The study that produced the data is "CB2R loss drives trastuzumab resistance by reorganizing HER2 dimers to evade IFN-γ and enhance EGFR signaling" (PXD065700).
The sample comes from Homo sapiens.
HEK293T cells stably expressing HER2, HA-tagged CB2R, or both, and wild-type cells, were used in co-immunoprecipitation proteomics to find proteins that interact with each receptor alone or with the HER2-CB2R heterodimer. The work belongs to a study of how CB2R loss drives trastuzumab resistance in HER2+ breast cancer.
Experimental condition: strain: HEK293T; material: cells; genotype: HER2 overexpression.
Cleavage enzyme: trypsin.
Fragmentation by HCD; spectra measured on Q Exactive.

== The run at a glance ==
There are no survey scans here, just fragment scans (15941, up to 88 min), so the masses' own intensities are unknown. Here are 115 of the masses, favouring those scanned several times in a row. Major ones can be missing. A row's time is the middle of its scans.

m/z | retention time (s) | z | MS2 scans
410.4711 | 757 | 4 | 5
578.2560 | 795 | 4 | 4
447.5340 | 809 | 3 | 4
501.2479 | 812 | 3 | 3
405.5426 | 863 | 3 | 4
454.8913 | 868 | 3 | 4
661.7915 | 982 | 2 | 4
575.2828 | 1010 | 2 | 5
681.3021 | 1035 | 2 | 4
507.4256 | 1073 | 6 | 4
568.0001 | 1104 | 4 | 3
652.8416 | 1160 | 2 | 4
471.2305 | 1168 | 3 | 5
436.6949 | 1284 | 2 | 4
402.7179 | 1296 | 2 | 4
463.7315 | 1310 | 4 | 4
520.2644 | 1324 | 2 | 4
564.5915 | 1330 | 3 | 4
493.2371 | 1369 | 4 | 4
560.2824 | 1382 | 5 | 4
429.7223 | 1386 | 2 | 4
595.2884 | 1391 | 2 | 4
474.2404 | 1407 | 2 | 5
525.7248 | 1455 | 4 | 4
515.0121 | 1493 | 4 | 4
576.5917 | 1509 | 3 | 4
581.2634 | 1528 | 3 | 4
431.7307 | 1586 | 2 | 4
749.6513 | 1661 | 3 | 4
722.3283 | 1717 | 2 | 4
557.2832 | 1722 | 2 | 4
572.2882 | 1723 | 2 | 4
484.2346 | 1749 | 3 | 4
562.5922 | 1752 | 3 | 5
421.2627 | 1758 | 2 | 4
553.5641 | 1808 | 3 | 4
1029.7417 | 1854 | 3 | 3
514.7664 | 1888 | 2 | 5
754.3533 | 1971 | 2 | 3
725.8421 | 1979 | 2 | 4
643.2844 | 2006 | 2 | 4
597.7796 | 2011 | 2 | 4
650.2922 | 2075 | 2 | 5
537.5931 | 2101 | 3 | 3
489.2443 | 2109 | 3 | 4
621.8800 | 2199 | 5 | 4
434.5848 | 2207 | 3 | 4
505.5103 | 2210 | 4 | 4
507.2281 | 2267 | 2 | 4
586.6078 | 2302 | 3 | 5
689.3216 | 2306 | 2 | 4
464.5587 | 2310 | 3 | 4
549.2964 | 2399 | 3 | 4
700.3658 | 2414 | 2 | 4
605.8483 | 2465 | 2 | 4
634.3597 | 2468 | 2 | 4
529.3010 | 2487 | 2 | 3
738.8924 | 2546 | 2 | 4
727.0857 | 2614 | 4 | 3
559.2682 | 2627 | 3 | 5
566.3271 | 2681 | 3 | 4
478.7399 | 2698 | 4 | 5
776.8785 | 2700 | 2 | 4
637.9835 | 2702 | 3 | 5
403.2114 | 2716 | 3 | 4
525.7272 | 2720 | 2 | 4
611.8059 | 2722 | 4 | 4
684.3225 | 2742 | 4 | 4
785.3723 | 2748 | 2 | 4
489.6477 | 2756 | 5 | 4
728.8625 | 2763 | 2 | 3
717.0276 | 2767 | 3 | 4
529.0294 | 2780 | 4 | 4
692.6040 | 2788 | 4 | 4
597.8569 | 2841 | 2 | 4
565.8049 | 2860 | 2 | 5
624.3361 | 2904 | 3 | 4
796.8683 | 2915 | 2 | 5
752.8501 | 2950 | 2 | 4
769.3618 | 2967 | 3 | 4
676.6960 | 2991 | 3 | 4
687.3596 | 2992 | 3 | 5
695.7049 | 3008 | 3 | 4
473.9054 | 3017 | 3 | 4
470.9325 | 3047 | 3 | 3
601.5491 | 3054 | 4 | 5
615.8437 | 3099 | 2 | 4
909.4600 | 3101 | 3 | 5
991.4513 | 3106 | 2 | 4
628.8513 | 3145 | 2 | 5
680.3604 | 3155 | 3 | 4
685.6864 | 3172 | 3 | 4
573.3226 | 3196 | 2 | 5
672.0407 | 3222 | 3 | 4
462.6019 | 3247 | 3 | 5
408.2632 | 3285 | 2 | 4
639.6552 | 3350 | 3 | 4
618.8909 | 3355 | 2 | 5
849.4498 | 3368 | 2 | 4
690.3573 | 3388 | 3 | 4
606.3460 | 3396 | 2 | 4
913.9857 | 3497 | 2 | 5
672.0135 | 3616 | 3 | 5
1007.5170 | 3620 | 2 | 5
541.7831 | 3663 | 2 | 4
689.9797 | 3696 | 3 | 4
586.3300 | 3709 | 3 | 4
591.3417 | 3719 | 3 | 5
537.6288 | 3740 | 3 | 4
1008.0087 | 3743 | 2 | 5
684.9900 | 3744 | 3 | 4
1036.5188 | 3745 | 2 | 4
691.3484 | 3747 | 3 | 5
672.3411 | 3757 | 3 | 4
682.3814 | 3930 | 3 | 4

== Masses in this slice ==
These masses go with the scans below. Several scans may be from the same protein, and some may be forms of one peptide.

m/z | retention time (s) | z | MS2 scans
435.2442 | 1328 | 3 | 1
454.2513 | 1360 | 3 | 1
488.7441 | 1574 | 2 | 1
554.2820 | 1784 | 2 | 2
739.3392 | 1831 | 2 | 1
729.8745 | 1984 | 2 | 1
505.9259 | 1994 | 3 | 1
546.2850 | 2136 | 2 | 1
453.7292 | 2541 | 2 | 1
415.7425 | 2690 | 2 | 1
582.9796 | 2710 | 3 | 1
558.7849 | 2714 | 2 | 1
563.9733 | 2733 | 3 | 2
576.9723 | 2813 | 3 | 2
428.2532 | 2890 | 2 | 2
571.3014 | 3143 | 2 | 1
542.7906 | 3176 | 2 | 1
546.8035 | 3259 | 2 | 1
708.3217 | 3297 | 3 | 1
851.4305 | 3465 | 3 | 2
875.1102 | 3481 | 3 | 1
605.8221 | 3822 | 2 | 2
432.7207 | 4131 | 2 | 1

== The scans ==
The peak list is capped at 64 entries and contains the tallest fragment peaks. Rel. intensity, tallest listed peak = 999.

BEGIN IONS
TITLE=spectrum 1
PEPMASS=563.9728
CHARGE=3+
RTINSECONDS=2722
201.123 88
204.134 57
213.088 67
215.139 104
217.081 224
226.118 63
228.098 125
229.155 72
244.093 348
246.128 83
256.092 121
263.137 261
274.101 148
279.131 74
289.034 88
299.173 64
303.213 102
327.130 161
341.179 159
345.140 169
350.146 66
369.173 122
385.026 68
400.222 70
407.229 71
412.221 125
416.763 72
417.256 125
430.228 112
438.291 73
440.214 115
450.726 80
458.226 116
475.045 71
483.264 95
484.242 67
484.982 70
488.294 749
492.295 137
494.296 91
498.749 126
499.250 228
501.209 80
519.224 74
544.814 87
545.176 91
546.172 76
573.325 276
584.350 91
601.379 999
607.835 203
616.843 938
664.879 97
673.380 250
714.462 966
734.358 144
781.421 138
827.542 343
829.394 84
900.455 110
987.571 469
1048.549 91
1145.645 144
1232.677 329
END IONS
Peptide: AGDTLSGTC[Carbamidomethyl]LLIANKR
Assignment confidence: 99%
Labelled peaks: 201.123 (int LS), 215.139 (int TL), 217.081 (int DT), 244.093 (b3), 256.092 (int GDT-H2O), 274.101 (int GDT), 299.173 (int IAN), 303.213 (y2), 327.130 (b4-H2O), 345.140 (b4), 417.256 (y3), 430.228 (a5), 440.214 (b5-H2O), 458.226 (b5), 488.294 (y4), 494.296 (y8 2+), 544.814 (y9 2+), 573.325 (y10 2+), 584.350 (y5-NH3), 601.379 (y5), 607.835 (y11-H2O 2+), 616.843 (y11 2+), 673.380 (y12 2+), 714.462 (y6), 781.421 (y14 2+), 827.542 (y7), 987.571 (y8), 1145.645 (y10), 1232.677 (y11)

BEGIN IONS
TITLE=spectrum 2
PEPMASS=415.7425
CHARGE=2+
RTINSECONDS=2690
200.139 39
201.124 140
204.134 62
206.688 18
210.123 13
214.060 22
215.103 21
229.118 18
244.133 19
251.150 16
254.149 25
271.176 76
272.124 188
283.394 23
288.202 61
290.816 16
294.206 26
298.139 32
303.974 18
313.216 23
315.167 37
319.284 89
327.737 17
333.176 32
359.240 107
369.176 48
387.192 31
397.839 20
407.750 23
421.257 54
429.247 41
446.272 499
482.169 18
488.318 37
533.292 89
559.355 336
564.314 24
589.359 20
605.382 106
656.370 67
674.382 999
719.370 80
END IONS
Peptide: GVDLSALR
Assignment confidence: 99%
Labelled peaks: 201.124 (int LS), 215.103 (int VD), 229.118 (int DL), 271.176 (y2-NH3), 272.124 (b3), 288.202 (y2), 359.240 (y3), 429.247 (y4-NH3), 446.272 (y4), 559.355 (y5), 674.382 (y6)

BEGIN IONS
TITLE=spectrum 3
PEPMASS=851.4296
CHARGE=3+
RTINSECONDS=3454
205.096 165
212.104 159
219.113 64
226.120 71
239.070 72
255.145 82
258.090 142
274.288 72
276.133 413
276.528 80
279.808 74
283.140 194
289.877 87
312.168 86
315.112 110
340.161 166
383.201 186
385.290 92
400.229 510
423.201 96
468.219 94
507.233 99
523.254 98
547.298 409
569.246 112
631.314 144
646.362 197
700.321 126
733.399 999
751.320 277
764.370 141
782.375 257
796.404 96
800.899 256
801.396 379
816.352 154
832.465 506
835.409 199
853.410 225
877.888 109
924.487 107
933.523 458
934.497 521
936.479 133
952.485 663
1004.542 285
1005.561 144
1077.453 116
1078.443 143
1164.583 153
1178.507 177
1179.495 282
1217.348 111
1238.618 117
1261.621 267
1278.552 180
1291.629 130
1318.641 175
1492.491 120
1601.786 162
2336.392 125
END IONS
Peptide: AVGPGAGGAGSAVPGGAGPC[Carbamidomethyl]ATVSVFPGAR
Assignment confidence: 90%
Labelled peaks: 212.104 (int GPG), 226.120 (int PGA), 258.090 (int PC[Carbamidomethyl]), 283.140 (int GPGA), 315.112 (int GPC[Carbamidomethyl]), 340.161 (int PGAGG), 383.201 (y4-NH3), 400.229 (y4), 547.298 (y5), 631.314 (y12 2+), 646.362 (y6), 733.399 (y7), 764.370 (b11-H2O), 782.375 (b11), 800.899 (y17 2+), 801.396 (y17 2+ isotope), 832.465 (y8), 835.409 (b12-H2O), 853.410 (b12), 924.487 (a13), 933.523 (y9), 952.485 (b13), 1004.542 (y10), 1164.583 (y11), 1261.621 (y12), 1291.629 (b18), 1318.641 (y13)

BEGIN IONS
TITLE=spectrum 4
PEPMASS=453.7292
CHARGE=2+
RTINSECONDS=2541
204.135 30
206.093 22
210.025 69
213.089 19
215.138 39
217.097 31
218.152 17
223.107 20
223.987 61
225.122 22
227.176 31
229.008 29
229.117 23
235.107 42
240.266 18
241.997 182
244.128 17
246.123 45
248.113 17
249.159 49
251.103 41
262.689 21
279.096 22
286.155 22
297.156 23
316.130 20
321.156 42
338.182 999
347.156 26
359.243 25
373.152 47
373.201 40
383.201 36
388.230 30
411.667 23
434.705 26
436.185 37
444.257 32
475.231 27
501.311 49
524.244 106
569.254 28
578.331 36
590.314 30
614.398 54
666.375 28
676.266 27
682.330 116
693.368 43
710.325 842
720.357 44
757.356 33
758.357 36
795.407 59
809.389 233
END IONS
Peptide: [Gln->pyro-Glu]-QLC[Carbamidomethyl]AIYR
Assignment confidence: 45%
Lower-ranked matches: PVWADYR (15%)
Labelled peaks (first sequence): 225.122 (b2), 321.156 (y2-NH3), 338.182 (y2), 682.330 (y5), 795.407 (y6)

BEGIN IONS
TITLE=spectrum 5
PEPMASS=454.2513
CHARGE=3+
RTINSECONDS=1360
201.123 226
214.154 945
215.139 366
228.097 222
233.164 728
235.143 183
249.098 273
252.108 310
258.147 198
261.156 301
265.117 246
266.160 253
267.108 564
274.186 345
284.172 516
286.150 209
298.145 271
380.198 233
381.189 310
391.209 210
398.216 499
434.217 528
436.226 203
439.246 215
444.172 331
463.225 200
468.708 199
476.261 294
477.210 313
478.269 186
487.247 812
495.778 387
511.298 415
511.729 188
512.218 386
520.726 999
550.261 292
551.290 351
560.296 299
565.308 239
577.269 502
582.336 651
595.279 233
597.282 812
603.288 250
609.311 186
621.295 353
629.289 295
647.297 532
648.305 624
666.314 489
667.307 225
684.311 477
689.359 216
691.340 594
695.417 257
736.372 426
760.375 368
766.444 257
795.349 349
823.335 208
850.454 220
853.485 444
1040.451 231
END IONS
Peptide: [Carbamidomethyl]-ALEHSALAINHK
Assignment confidence: 70%
Labelled peaks: 214.154 (a2), 266.160 (y2-H2O), 284.172 (y2), 298.145 (b5 2+), 381.189 (y3-NH3), 398.216 (y3), 436.226 (int AINH), 495.778 (y9 2+), 511.298 (y4), 551.290 (y10-H2O 2+), 560.296 (y10 2+), 565.308 (y5-NH3), 577.269 (b5-H2O), 582.336 (y5), 595.279 (b5), 648.305 (b6-H2O), 666.314 (b6), 695.417 (y6), 766.444 (y7), 850.454 (b8), 853.485 (y8)

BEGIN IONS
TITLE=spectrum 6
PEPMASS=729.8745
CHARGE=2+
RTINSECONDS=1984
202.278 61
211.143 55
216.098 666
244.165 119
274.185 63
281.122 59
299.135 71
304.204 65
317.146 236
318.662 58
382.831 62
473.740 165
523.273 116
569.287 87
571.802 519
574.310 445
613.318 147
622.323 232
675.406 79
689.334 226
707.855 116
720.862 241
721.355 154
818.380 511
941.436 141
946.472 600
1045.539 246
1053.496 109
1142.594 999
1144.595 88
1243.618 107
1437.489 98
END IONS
Peptide: TNTPVKEDWNVR
Assignment confidence: 99%
Labelled peaks: 216.098 (b2), 274.185 (y2), 299.135 (b3-H2O), 317.146 (b3), 473.740 (y7 2+), 523.273 (y8 2+), 569.287 (int PVKED), 571.802 (y9 2+), 574.310 (y4), 613.318 (y10-H2O 2+), 622.323 (y10 2+), 689.334 (y5), 720.862 (prec-H2O 2+), 721.355 (prec-NH3 2+), 818.380 (y6), 946.472 (y7), 1045.539 (y8), 1053.496 (b9-H2O), 1142.594 (y9)

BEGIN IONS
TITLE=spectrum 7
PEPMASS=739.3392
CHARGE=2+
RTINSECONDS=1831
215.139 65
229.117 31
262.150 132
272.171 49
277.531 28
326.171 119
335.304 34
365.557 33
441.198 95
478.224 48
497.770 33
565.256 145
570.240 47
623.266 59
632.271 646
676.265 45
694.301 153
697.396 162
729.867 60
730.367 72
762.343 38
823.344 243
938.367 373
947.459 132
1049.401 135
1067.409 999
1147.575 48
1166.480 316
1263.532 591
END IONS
Peptide: TLPVEDEESSESR
Assignment confidence: 99%
Labelled peaks: 215.139 (b2), 229.117 (int VE), 262.150 (y2), 326.171 (int PVE), 441.198 (int PVED), 478.224 (y4), 565.256 (y5), 570.240 (int PVEDE), 623.266 (y11-H2O 2+), 632.271 (y11 2+), 694.301 (y6), 823.344 (y7), 938.367 (y8), 1049.401 (y9-H2O), 1067.409 (y9), 1166.480 (y10), 1263.532 (y11)

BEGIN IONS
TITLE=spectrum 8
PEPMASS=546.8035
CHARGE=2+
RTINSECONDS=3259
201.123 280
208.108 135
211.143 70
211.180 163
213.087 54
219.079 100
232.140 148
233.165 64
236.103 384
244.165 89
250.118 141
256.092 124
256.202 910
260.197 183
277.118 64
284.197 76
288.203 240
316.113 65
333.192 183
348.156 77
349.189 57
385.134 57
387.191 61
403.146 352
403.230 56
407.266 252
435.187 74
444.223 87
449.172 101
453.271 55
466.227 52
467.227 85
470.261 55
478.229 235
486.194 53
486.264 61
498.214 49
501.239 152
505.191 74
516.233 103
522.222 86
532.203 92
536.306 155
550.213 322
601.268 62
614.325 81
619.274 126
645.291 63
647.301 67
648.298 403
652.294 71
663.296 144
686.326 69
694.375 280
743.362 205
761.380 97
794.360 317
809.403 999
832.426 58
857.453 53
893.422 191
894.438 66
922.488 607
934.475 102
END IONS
Peptide: [Carbamidomethyl]-ILDSAEFIK
Assignment confidence: 85%
Labelled peaks: 256.202 (a2), 260.197 (y2), 284.197 (b2), 348.156 (int AEF), 403.146 (int DSAE), 407.266 (y3), 435.187 (int SAEF), 536.306 (y4), 686.326 (b6), 694.375 (y6), 809.403 (y7), 922.488 (y8)

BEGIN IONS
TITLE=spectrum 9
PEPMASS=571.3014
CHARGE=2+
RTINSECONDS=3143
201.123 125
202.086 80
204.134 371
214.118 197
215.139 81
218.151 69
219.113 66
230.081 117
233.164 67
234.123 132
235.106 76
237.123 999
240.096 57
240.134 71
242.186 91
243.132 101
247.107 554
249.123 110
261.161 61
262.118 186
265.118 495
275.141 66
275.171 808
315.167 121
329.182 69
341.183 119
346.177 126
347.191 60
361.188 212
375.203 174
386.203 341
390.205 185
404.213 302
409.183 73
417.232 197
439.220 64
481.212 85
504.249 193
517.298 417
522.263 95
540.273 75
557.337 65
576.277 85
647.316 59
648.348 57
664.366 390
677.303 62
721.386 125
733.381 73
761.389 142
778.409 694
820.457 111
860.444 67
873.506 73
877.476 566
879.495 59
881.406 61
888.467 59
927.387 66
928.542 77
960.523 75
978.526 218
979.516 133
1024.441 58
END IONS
Peptide: YTVNFLE[Carbamidomethyl]AK
Assignment confidence: 60%
Lower-ranked matches: YTVNFLEAK[Carbamidomethyl] (15%)
Labelled peaks (first sequence): 201.123 (y2-NH3), 214.118 (int VN), 218.151 (y2), 233.164 (int FL-CO), 234.123 (int NF-CO), 237.123 (a2), 247.107 (b2-H2O), 261.161 (int FL), 262.118 (int NF), 265.118 (b2), 315.167 (int TVN), 346.177 (b3-H2O), 361.188 (int VNF), 375.203 (int NFL), 386.203 (y3-H2O), 404.213 (y3), 517.298 (y4), 664.366 (y5), 761.389 (y6-NH3), 778.409 (y6), 860.444 (y7-NH3), 877.476 (y7), 960.523 (y8-H2O), 978.526 (y8)

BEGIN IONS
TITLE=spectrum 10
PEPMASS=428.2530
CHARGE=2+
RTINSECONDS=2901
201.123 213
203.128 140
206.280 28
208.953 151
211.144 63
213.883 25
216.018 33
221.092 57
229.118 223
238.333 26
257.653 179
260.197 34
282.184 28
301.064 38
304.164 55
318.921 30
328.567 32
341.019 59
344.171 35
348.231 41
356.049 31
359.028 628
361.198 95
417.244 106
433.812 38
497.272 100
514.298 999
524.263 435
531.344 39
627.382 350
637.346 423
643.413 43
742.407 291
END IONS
Peptide: LDLPIER
Assignment confidence: 99%
Labelled peaks: 201.123 (a2), 211.144 (int LP), 229.118 (b2), 257.653 (y4 2+), 304.164 (y2), 417.244 (y3), 497.272 (y4-NH3), 514.298 (y4), 627.382 (y5), 742.407 (y6)

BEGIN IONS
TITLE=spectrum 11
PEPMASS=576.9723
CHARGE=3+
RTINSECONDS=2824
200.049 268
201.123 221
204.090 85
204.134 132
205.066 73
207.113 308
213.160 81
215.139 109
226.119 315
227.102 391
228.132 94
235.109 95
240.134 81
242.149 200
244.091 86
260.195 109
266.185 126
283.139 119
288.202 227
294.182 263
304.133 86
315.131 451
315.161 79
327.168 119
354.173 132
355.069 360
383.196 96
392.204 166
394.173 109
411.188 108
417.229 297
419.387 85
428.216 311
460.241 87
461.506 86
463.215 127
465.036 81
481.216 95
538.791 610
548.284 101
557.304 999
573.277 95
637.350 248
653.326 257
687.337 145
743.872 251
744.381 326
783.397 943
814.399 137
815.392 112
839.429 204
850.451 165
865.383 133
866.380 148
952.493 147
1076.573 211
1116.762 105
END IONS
Peptide: ANELPQPPVPEPANAGK
Assignment confidence: 90%
Labelled peaks: 204.134 (y2), 283.139 (int PAN), 294.182 (int PPV), 315.131 (b3), 383.196 (y8-H2O 2+), 392.204 (y8 2+), 411.188 (b4-NH3), 428.216 (b4), 538.791 (y11 2+), 557.304 (y6), 653.326 (b6), 783.397 (y8), 1076.573 (y11)

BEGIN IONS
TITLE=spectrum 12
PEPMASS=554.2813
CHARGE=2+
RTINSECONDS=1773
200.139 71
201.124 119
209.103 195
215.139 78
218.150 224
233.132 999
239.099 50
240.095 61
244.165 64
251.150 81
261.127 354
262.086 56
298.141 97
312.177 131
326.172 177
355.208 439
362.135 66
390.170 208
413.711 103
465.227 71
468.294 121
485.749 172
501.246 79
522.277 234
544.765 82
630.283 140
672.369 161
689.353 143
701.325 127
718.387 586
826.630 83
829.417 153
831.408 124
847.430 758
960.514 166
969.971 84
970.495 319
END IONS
Peptide: M[Oxidation]LESYLHAK
Assignment confidence: 99%
Labelled peaks: 200.139 (y2-H2O), 201.124 (y2-NH3), 209.103 (int HA), 218.150 (y2), 233.132 (a2), 251.150 (int LH), 261.127 (b2), 326.172 (b3-CH4SO), 355.208 (y3), 390.170 (b3), 468.294 (y4), 501.246 (int SYLH), 522.277 (prec-CH4SO 2+), 689.353 (b6-CH4SO), 718.387 (y6), 829.417 (y7-H2O), 847.430 (y7), 960.514 (y8)

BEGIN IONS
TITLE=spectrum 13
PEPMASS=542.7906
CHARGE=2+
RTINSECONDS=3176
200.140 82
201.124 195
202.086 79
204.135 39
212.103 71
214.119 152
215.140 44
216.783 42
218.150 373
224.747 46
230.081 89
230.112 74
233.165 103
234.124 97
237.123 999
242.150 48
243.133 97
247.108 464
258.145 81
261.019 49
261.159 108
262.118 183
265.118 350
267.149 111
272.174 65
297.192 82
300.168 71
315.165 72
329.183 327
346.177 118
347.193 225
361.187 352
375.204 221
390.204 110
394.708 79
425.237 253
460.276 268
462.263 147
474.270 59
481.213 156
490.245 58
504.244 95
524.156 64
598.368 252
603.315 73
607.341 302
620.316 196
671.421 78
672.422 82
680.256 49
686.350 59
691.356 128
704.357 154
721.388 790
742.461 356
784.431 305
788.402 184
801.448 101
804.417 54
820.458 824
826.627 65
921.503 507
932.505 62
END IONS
Peptide: YTVNFLEAK
Assignment confidence: 99%
Labelled peaks: 200.140 (y2-H2O), 201.124 (y2-NH3), 214.119 (int VN), 215.140 (int LE-CO), 218.150 (y2), 233.165 (int FL-CO), 234.124 (int NF-CO), 237.123 (a2), 243.133 (int LE), 247.108 (b2-H2O), 261.159 (int FL), 262.118 (int NF), 265.118 (b2), 315.165 (int TVN), 329.183 (y3-H2O), 346.177 (b3-H2O), 347.193 (y3), 361.187 (int VNF), 375.204 (int NFL), 390.204 (int FLE), 460.276 (y4), 474.270 (int VNFL), 504.244 (int NFLE), 607.341 (y5), 704.357 (y6-NH3), 721.388 (y6), 820.458 (y7), 921.503 (y8)

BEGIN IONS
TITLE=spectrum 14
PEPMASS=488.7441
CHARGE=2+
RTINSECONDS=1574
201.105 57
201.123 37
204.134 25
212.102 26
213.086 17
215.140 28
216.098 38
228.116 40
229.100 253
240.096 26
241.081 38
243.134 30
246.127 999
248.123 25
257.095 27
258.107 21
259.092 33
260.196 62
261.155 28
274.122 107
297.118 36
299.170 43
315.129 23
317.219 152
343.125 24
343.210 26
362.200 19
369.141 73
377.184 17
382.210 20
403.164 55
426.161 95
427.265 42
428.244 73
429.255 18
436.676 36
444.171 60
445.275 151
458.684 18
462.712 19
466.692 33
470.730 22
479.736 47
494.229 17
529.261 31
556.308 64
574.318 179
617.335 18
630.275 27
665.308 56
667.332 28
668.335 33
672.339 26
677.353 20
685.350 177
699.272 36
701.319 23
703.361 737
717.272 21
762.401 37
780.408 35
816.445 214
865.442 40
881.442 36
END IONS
Peptide: C[Carbamidomethyl]LEEQGLK
Assignment confidence: 99%
Labelled peaks: 215.140 (int LE-CO), 240.096 (int EQ-H2O), 241.081 (int EE-H2O), 243.134 (int LE), 246.127 (a2), 258.107 (int EQ), 259.092 (int EE), 260.196 (y2), 274.122 (b2), 297.118 (int EQG-H2O), 299.170 (int QGL), 315.129 (int EQG), 317.219 (y3), 403.164 (b3), 427.265 (y4-H2O), 444.171 (int EEQG), 445.275 (y4), 479.736 (prec-H2O 2+), 556.308 (y5-H2O), 574.318 (y5), 685.350 (y6-H2O), 699.272 (b6-H2O), 703.361 (y6), 816.445 (y7)

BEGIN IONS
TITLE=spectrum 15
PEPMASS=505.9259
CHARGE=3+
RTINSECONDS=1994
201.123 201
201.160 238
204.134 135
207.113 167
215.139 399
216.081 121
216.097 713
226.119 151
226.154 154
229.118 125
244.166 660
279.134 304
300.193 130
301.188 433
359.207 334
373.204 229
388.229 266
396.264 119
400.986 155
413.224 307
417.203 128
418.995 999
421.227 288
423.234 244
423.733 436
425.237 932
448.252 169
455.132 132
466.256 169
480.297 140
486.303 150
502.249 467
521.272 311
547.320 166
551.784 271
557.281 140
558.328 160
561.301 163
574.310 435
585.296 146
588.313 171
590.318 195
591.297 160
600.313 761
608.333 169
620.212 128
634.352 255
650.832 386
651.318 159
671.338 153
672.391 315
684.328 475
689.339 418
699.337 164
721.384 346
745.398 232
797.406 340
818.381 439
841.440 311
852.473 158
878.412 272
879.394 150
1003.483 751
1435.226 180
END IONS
Against scan 6, the neutral mass is about 57.02 Da heavier. The peaks in common include scan 6's b2, y4, y5 and y6. Moved by the same mass, divided by the ion's charge: that scan's y7 to 1003.483, y7 2+ to 502.249, y8 2+ to 551.784, y9 2+ to 600.313, y10 2+ to 650.832.
Peptide: TNTPVK[Carbamidomethyl]EDWNVR
Assignment confidence: 75%
Labelled peaks: 216.097 (b2), 388.229 (y3), 502.249 (y7 2+), 551.784 (y8 2+), 557.281 (y4-NH3), 574.310 (y4), 591.297 (y9-H2O 2+), 600.313 (y9 2+), 650.832 (y10 2+), 671.338 (b11 2+), 689.339 (y5), 699.337 (y11-NH3 2+), 818.381 (y6), 1003.483 (y7)

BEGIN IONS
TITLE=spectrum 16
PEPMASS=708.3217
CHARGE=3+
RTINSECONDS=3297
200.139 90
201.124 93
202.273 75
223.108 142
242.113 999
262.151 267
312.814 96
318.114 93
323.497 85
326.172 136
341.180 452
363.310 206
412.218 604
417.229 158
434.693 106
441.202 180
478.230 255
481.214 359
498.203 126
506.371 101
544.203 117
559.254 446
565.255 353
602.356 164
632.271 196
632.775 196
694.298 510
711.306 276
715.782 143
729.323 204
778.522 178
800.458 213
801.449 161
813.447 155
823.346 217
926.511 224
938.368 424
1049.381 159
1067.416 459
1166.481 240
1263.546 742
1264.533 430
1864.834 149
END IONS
Against scan 7, this peptide measures about 645.28 Da heavier. Recurring here: that scan's y5, y6, y7, y8, y9, y10, y11 and y11 2+.
Peptide: [Acetyl]-AQVAM[Oxidation]STLPVEDEESSESR
Assignment confidence: 99%
Labelled peaks: 242.113 (b2), 262.151 (y2), 326.172 (int PVE), 341.180 (b3), 412.218 (b4), 478.230 (y4), 559.254 (b5), 565.255 (y5), 632.271 (y11 2+), 632.775 (y11 2+ isotope), 694.298 (y6), 729.323 (b7-H2O), 823.346 (y7), 938.368 (y8), 1067.416 (y9), 1166.481 (y10), 1263.546 (y11), 1864.834 (y17-NH3)

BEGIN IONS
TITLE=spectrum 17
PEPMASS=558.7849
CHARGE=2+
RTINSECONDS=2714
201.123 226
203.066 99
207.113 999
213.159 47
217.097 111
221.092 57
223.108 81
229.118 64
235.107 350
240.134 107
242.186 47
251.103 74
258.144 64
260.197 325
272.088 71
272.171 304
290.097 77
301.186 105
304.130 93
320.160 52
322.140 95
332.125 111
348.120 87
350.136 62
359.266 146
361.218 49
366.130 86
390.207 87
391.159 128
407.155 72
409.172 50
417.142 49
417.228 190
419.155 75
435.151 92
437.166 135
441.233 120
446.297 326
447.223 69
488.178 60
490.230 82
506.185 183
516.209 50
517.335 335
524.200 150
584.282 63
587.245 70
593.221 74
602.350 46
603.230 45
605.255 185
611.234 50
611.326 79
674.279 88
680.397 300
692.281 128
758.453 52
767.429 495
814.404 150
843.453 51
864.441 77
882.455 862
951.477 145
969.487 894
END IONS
Peptide: FSDSYASVIK
Assignment confidence: 99%
Labelled peaks: 203.066 (int SD), 207.113 (a2), 213.159 (int VI), 217.097 (b2-H2O), 223.108 (int SY-CO), 235.107 (b2), 240.134 (int ASV-H2O), 242.186 (y2-H2O), 251.103 (int SY), 258.144 (int ASV), 260.197 (y2), 272.088 (int SDS-H2O), 290.097 (int SDS), 322.140 (a3), 332.125 (b3-H2O), 348.120 (int DSY-H2O), 350.136 (b3), 359.266 (y3), 366.130 (int DSY), 409.172 (a4), 419.155 (b4-H2O), 437.166 (b4), 446.297 (y4), 517.335 (y5), 680.397 (y6), 767.429 (y7), 864.441 (y8-H2O), 882.455 (y8), 951.477 (y9-H2O), 969.487 (y9)

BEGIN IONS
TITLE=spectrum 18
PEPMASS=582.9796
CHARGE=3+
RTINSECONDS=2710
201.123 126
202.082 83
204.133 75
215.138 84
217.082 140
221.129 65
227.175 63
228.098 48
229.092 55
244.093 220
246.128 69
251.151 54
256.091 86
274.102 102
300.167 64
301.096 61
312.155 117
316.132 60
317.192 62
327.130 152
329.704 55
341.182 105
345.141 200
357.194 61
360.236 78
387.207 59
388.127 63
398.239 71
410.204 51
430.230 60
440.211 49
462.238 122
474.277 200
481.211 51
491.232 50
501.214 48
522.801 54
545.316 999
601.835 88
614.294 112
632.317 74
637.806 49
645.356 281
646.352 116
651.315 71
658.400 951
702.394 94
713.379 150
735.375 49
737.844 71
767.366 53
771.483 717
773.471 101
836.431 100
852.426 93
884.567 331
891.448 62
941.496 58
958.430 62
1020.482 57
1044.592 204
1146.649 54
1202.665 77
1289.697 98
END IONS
Against scan 1, this peptide measures about 57.02 Da heavier. Shared peaks include scan 1's b3 and b4. Shifted by that mass: that scan's y2 to 360.236, y3 to 474.277, y4 to 545.316, y5 to 658.400, y6 to 771.483.
Peptide: AGDTLSGTC[Carbamidomethyl]LLIANK[Carbamidomethyl]R
Assignment confidence: 75%
Labelled peaks: 201.123 (int LS), 215.138 (int TL), 217.082 (int DT), 227.175 (int LL), 244.093 (b3), 256.091 (int GDT-H2O), 274.102 (int GDT), 300.167 (int NK[Carbamidomethyl]), 327.130 (b4-H2O), 329.704 (y5 2+), 345.141 (b4), 360.236 (y2), 387.207 (int C[Carbamidomethyl]LL), 440.211 (b5-H2O), 474.277 (y3), 522.801 (y8 2+), 545.316 (y4), 601.835 (y10 2+), 645.356 (y11 2+), 658.400 (y5), 771.483 (y6), 884.567 (y7), 958.430 (b10-H2O), 1044.592 (y8), 1202.665 (y10), 1289.697 (y11)

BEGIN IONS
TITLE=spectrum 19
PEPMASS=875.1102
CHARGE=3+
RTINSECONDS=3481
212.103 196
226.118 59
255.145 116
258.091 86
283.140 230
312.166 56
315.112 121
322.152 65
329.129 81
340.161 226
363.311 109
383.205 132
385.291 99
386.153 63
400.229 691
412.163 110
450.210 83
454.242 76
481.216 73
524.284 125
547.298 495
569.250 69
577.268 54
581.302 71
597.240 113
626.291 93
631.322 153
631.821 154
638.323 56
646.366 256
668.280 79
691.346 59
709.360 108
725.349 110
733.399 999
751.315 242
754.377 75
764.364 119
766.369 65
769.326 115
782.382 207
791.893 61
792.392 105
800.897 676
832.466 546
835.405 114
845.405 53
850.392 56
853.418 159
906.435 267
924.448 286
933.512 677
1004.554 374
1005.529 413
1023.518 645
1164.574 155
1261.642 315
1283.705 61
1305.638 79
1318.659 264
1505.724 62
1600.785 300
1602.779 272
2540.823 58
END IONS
Against scan 3, this peptide measures about 71.04 Da heavier. Recurring here: that scan's y8, y9, y10, y11, y12, y12 2+, y13 and y17 2+. Shifted by that mass: scan 3's b11 to 853.418 (b12 here), b12 to 924.448 (b13 here), b13 to 1023.518 (b14 here).
Peptide: AAVGPGAGGAGSAVPGGAGPC[Carbamidomethyl]ATVSVFPGAR
Assignment confidence: 99%
Labelled peaks: 212.103 (int GPG), 226.118 (int PGA), 258.091 (int PC[Carbamidomethyl]), 283.140 (int GPGA), 315.112 (int GPC[Carbamidomethyl]), 329.129 (int PC[Carbamidomethyl]A), 340.161 (int PGAGG), 383.205 (y4-NH3), 400.229 (y4), 524.284 (b7), 547.298 (y5), 581.302 (b8), 631.322 (y12 2+), 631.821 (y12 2+ isotope), 638.323 (b9), 646.366 (y6), 691.346 (b10-H2O), 709.360 (b10), 733.399 (y7), 791.893 (y17-H2O 2+), 792.392 (y17-NH3 2+), 800.897 (y17 2+), 832.466 (y8), 835.405 (b12-H2O), 853.418 (b12), 906.435 (b13-H2O), 924.448 (b13), 933.512 (y9), 1004.554 (y10), 1023.518 (b14), 1164.574 (y11), 1261.642 (y12), 1305.638 (b18), 1318.659 (y13), 1600.785 (y17)

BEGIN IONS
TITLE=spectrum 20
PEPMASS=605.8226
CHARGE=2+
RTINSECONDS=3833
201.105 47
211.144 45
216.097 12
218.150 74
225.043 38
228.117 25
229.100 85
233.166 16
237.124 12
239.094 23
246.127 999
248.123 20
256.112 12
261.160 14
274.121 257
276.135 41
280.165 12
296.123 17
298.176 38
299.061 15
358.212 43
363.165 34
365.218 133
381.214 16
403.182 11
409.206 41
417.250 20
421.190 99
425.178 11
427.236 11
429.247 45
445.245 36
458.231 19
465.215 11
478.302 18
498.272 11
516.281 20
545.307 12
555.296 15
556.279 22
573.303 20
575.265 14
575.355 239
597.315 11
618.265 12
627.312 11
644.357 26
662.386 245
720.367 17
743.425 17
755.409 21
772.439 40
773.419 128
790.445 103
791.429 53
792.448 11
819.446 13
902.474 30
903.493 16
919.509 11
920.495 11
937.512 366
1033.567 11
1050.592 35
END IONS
Peptide: C[Carbamidomethyl]LFQSPLFAK
Assignment confidence: 99%
Labelled peaks: 211.144 (int PL), 216.097 (int QS), 218.150 (y2), 233.166 (int LF-CO), 246.127 (a2), 256.112 (b2-H2O), 261.160 (int LF), 274.121 (b2), 276.135 (int FQ), 280.165 (int SPL-H2O), 298.176 (int SPL), 358.212 (int PLF), 363.165 (int FQS), 365.218 (y3), 403.182 (b3-H2O), 421.190 (b3), 429.247 (int PLFA), 445.245 (int SPLF), 478.302 (y4), 575.355 (y5), 618.265 (b5-H2O), 662.386 (y6), 772.439 (y7-H2O), 773.419 (y7-NH3), 790.445 (y7), 919.509 (y8-H2O), 920.495 (y8-NH3), 937.512 (y8), 1033.567 (y9-NH3), 1050.592 (y9)

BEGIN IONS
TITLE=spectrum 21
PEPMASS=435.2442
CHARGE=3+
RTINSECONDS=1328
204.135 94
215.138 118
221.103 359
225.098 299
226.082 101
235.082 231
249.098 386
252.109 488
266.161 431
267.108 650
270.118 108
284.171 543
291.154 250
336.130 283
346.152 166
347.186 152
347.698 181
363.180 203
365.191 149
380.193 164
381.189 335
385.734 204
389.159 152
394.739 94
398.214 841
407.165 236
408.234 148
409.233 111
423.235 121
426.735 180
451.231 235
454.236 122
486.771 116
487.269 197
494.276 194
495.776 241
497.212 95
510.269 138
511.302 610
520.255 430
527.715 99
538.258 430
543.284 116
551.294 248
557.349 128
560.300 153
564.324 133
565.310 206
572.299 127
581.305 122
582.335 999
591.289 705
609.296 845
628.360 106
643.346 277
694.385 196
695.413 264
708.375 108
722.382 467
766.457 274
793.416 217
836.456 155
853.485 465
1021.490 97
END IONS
Peptide: ALEHSALAINHK
Assignment confidence: 99%
Labelled peaks: 225.098 (int HS), 249.098 (int EH-H2O), 252.109 (int NH), 266.161 (y2-H2O), 267.108 (int EH), 284.171 (y2), 365.191 (int INH), 380.193 (int LEH), 381.189 (y3-NH3), 398.214 (y3), 423.235 (a4), 451.231 (b4), 486.771 (y9-H2O 2+), 487.269 (y9-NH3 2+), 494.276 (y4-NH3), 495.776 (y9 2+), 510.269 (a5), 511.302 (y4), 520.255 (b5-H2O), 538.258 (b5), 551.294 (y10-H2O 2+), 560.300 (y10 2+), 565.310 (y5-NH3), 581.305 (a6), 582.335 (y5), 591.289 (b6-H2O), 609.296 (b6), 694.385 (a7), 695.413 (y6), 722.382 (b7), 766.457 (y7), 793.416 (b8), 836.456 (y8-NH3), 853.485 (y8)

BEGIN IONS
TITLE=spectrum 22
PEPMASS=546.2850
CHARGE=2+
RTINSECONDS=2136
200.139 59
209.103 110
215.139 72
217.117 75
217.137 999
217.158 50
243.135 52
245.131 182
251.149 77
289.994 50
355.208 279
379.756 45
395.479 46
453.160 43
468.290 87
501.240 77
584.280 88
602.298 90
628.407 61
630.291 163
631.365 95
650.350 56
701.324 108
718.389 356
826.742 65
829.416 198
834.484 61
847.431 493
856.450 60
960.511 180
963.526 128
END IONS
Against scan 12, the neutral mass is about 15.99 Da lighter. The peaks in common include that scan's y3, y4, y6, y7 and y8. Moved by the same mass: that scan's b2 to 245.131.
Peptide: MLESYLHAK
Assignment confidence: 99%
Labelled peaks: 200.139 (y2-H2O), 209.103 (int HA), 215.139 (int LE-CO), 217.137 (a2), 243.135 (int LE), 245.131 (b2), 251.149 (int LH), 355.208 (y3), 468.290 (y4), 718.389 (y6), 829.416 (y7-H2O), 847.431 (y7), 960.511 (y8)

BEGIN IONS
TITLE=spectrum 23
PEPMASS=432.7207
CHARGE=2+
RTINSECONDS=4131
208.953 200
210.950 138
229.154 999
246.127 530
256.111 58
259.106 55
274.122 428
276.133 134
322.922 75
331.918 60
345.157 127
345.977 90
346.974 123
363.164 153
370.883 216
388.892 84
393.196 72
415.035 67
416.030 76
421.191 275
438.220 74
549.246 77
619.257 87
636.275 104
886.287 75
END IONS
Against scan 20, this peptide measures about 346.20 Da lighter. Shared peaks include scan 20's b2 and b3. Moved by the same mass: that scan's y5 to 229.154 (y2 here).
Peptide: C[Carbamidomethyl]LFQSPL
Assignment confidence: 90%
Labelled peaks: 229.154 (y2), 246.127 (a2), 256.111 (b2-H2O), 274.122 (b2), 276.133 (int FQ), 345.157 (int FQS-H2O), 363.164 (int FQS), 393.196 (a3), 421.191 (b3), 549.246 (b4), 619.257 (b5-NH3), 636.275 (b5)

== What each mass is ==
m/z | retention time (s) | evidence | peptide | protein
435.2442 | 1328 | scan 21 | ALEHSALAINHK | CTPS1 (or a close relative)
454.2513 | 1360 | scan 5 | [Carbamidomethyl]-ALEHSALAINHK (uncertain) | CTPS1 (or a close relative), if the peptide is right
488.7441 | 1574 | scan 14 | C[Carbamidomethyl]LEEQGLK | CTPS1
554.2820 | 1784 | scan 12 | M[Oxidation]LESYLHAK | CARM1
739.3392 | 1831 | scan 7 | TLPVEDEESSESR | GTF2I
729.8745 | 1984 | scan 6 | TNTPVKEDWNVR | GTF2I
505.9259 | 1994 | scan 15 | TNTPVK[Carbamidomethyl]EDWNVR (uncertain) | GTF2I, if the peptide is right
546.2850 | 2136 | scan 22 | MLESYLHAK | CARM1
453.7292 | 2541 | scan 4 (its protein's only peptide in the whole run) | [Gln->pyro-Glu]-QLC[Carbamidomethyl]AIYR (only a guess) | HPS1, if the peptide is right (rests on one peptide)
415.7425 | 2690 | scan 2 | GVDLSALR | CARM1
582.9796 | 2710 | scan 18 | AGDTLSGTC[Carbamidomethyl]LLIANK[Carbamidomethyl]R (uncertain) | CARM1, if the peptide is right
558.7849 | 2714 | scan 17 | FSDSYASVIK | CTPS1
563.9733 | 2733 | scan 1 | AGDTLSGTC[Carbamidomethyl]LLIANKR | CARM1
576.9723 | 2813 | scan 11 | ANELPQPPVPEPANAGK | GTF2I
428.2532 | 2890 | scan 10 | LDLPIER | CTPS1 (or a close relative)
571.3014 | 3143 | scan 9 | YTVNFLE[Carbamidomethyl]AK (uncertain) | CARM1, if the peptide is right
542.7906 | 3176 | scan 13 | YTVNFLEAK | CARM1
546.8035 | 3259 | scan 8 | [Carbamidomethyl]-ILDSAEFIK | GTF2I
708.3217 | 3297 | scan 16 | [Acetyl]-AQVAM[Oxidation]STLPVEDEESSESR | GTF2I
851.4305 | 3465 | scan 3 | AVGPGAGGAGSAVPGGAGPC[Carbamidomethyl]ATVSVFPGAR | CARM1
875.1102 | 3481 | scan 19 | AAVGPGAGGAGSAVPGGAGPC[Carbamidomethyl]ATVSVFPGAR | CARM1
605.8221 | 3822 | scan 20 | C[Carbamidomethyl]LFQSPLFAK | CARM1
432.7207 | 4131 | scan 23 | C[Carbamidomethyl]LFQSPL | CARM1

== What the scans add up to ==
- Scans 1, 2, 3, 12, 13, 19, 20, 22 and 23: 8 peptides of Histone-arginine methyltransferase CARM1 (CARM1, Q86X55). These scans cover residues 6-36, 268-276, 320-327, 355-363 and 420-445 of its 608 residues. Scans 9 and 18 may belong here too.
- Scans 6, 7, 8, 11 and 16: 5 peptides of General transcription factor II-I (GTF2I, P78347). These scans cover residues 2-20, 327-343, 556-567 and 929-937 of its 998 residues. Scan 15 may belong here too.
- Scans 10, 14, 17 and 21: 4 peptides of CTP synthase 1 (CTPS1, P17812). These scans cover residues 270-276, 310-331 and 491-498 of its 591 residues. 2 of the peptides could also come from a close relative. Scan 5 may belong here too.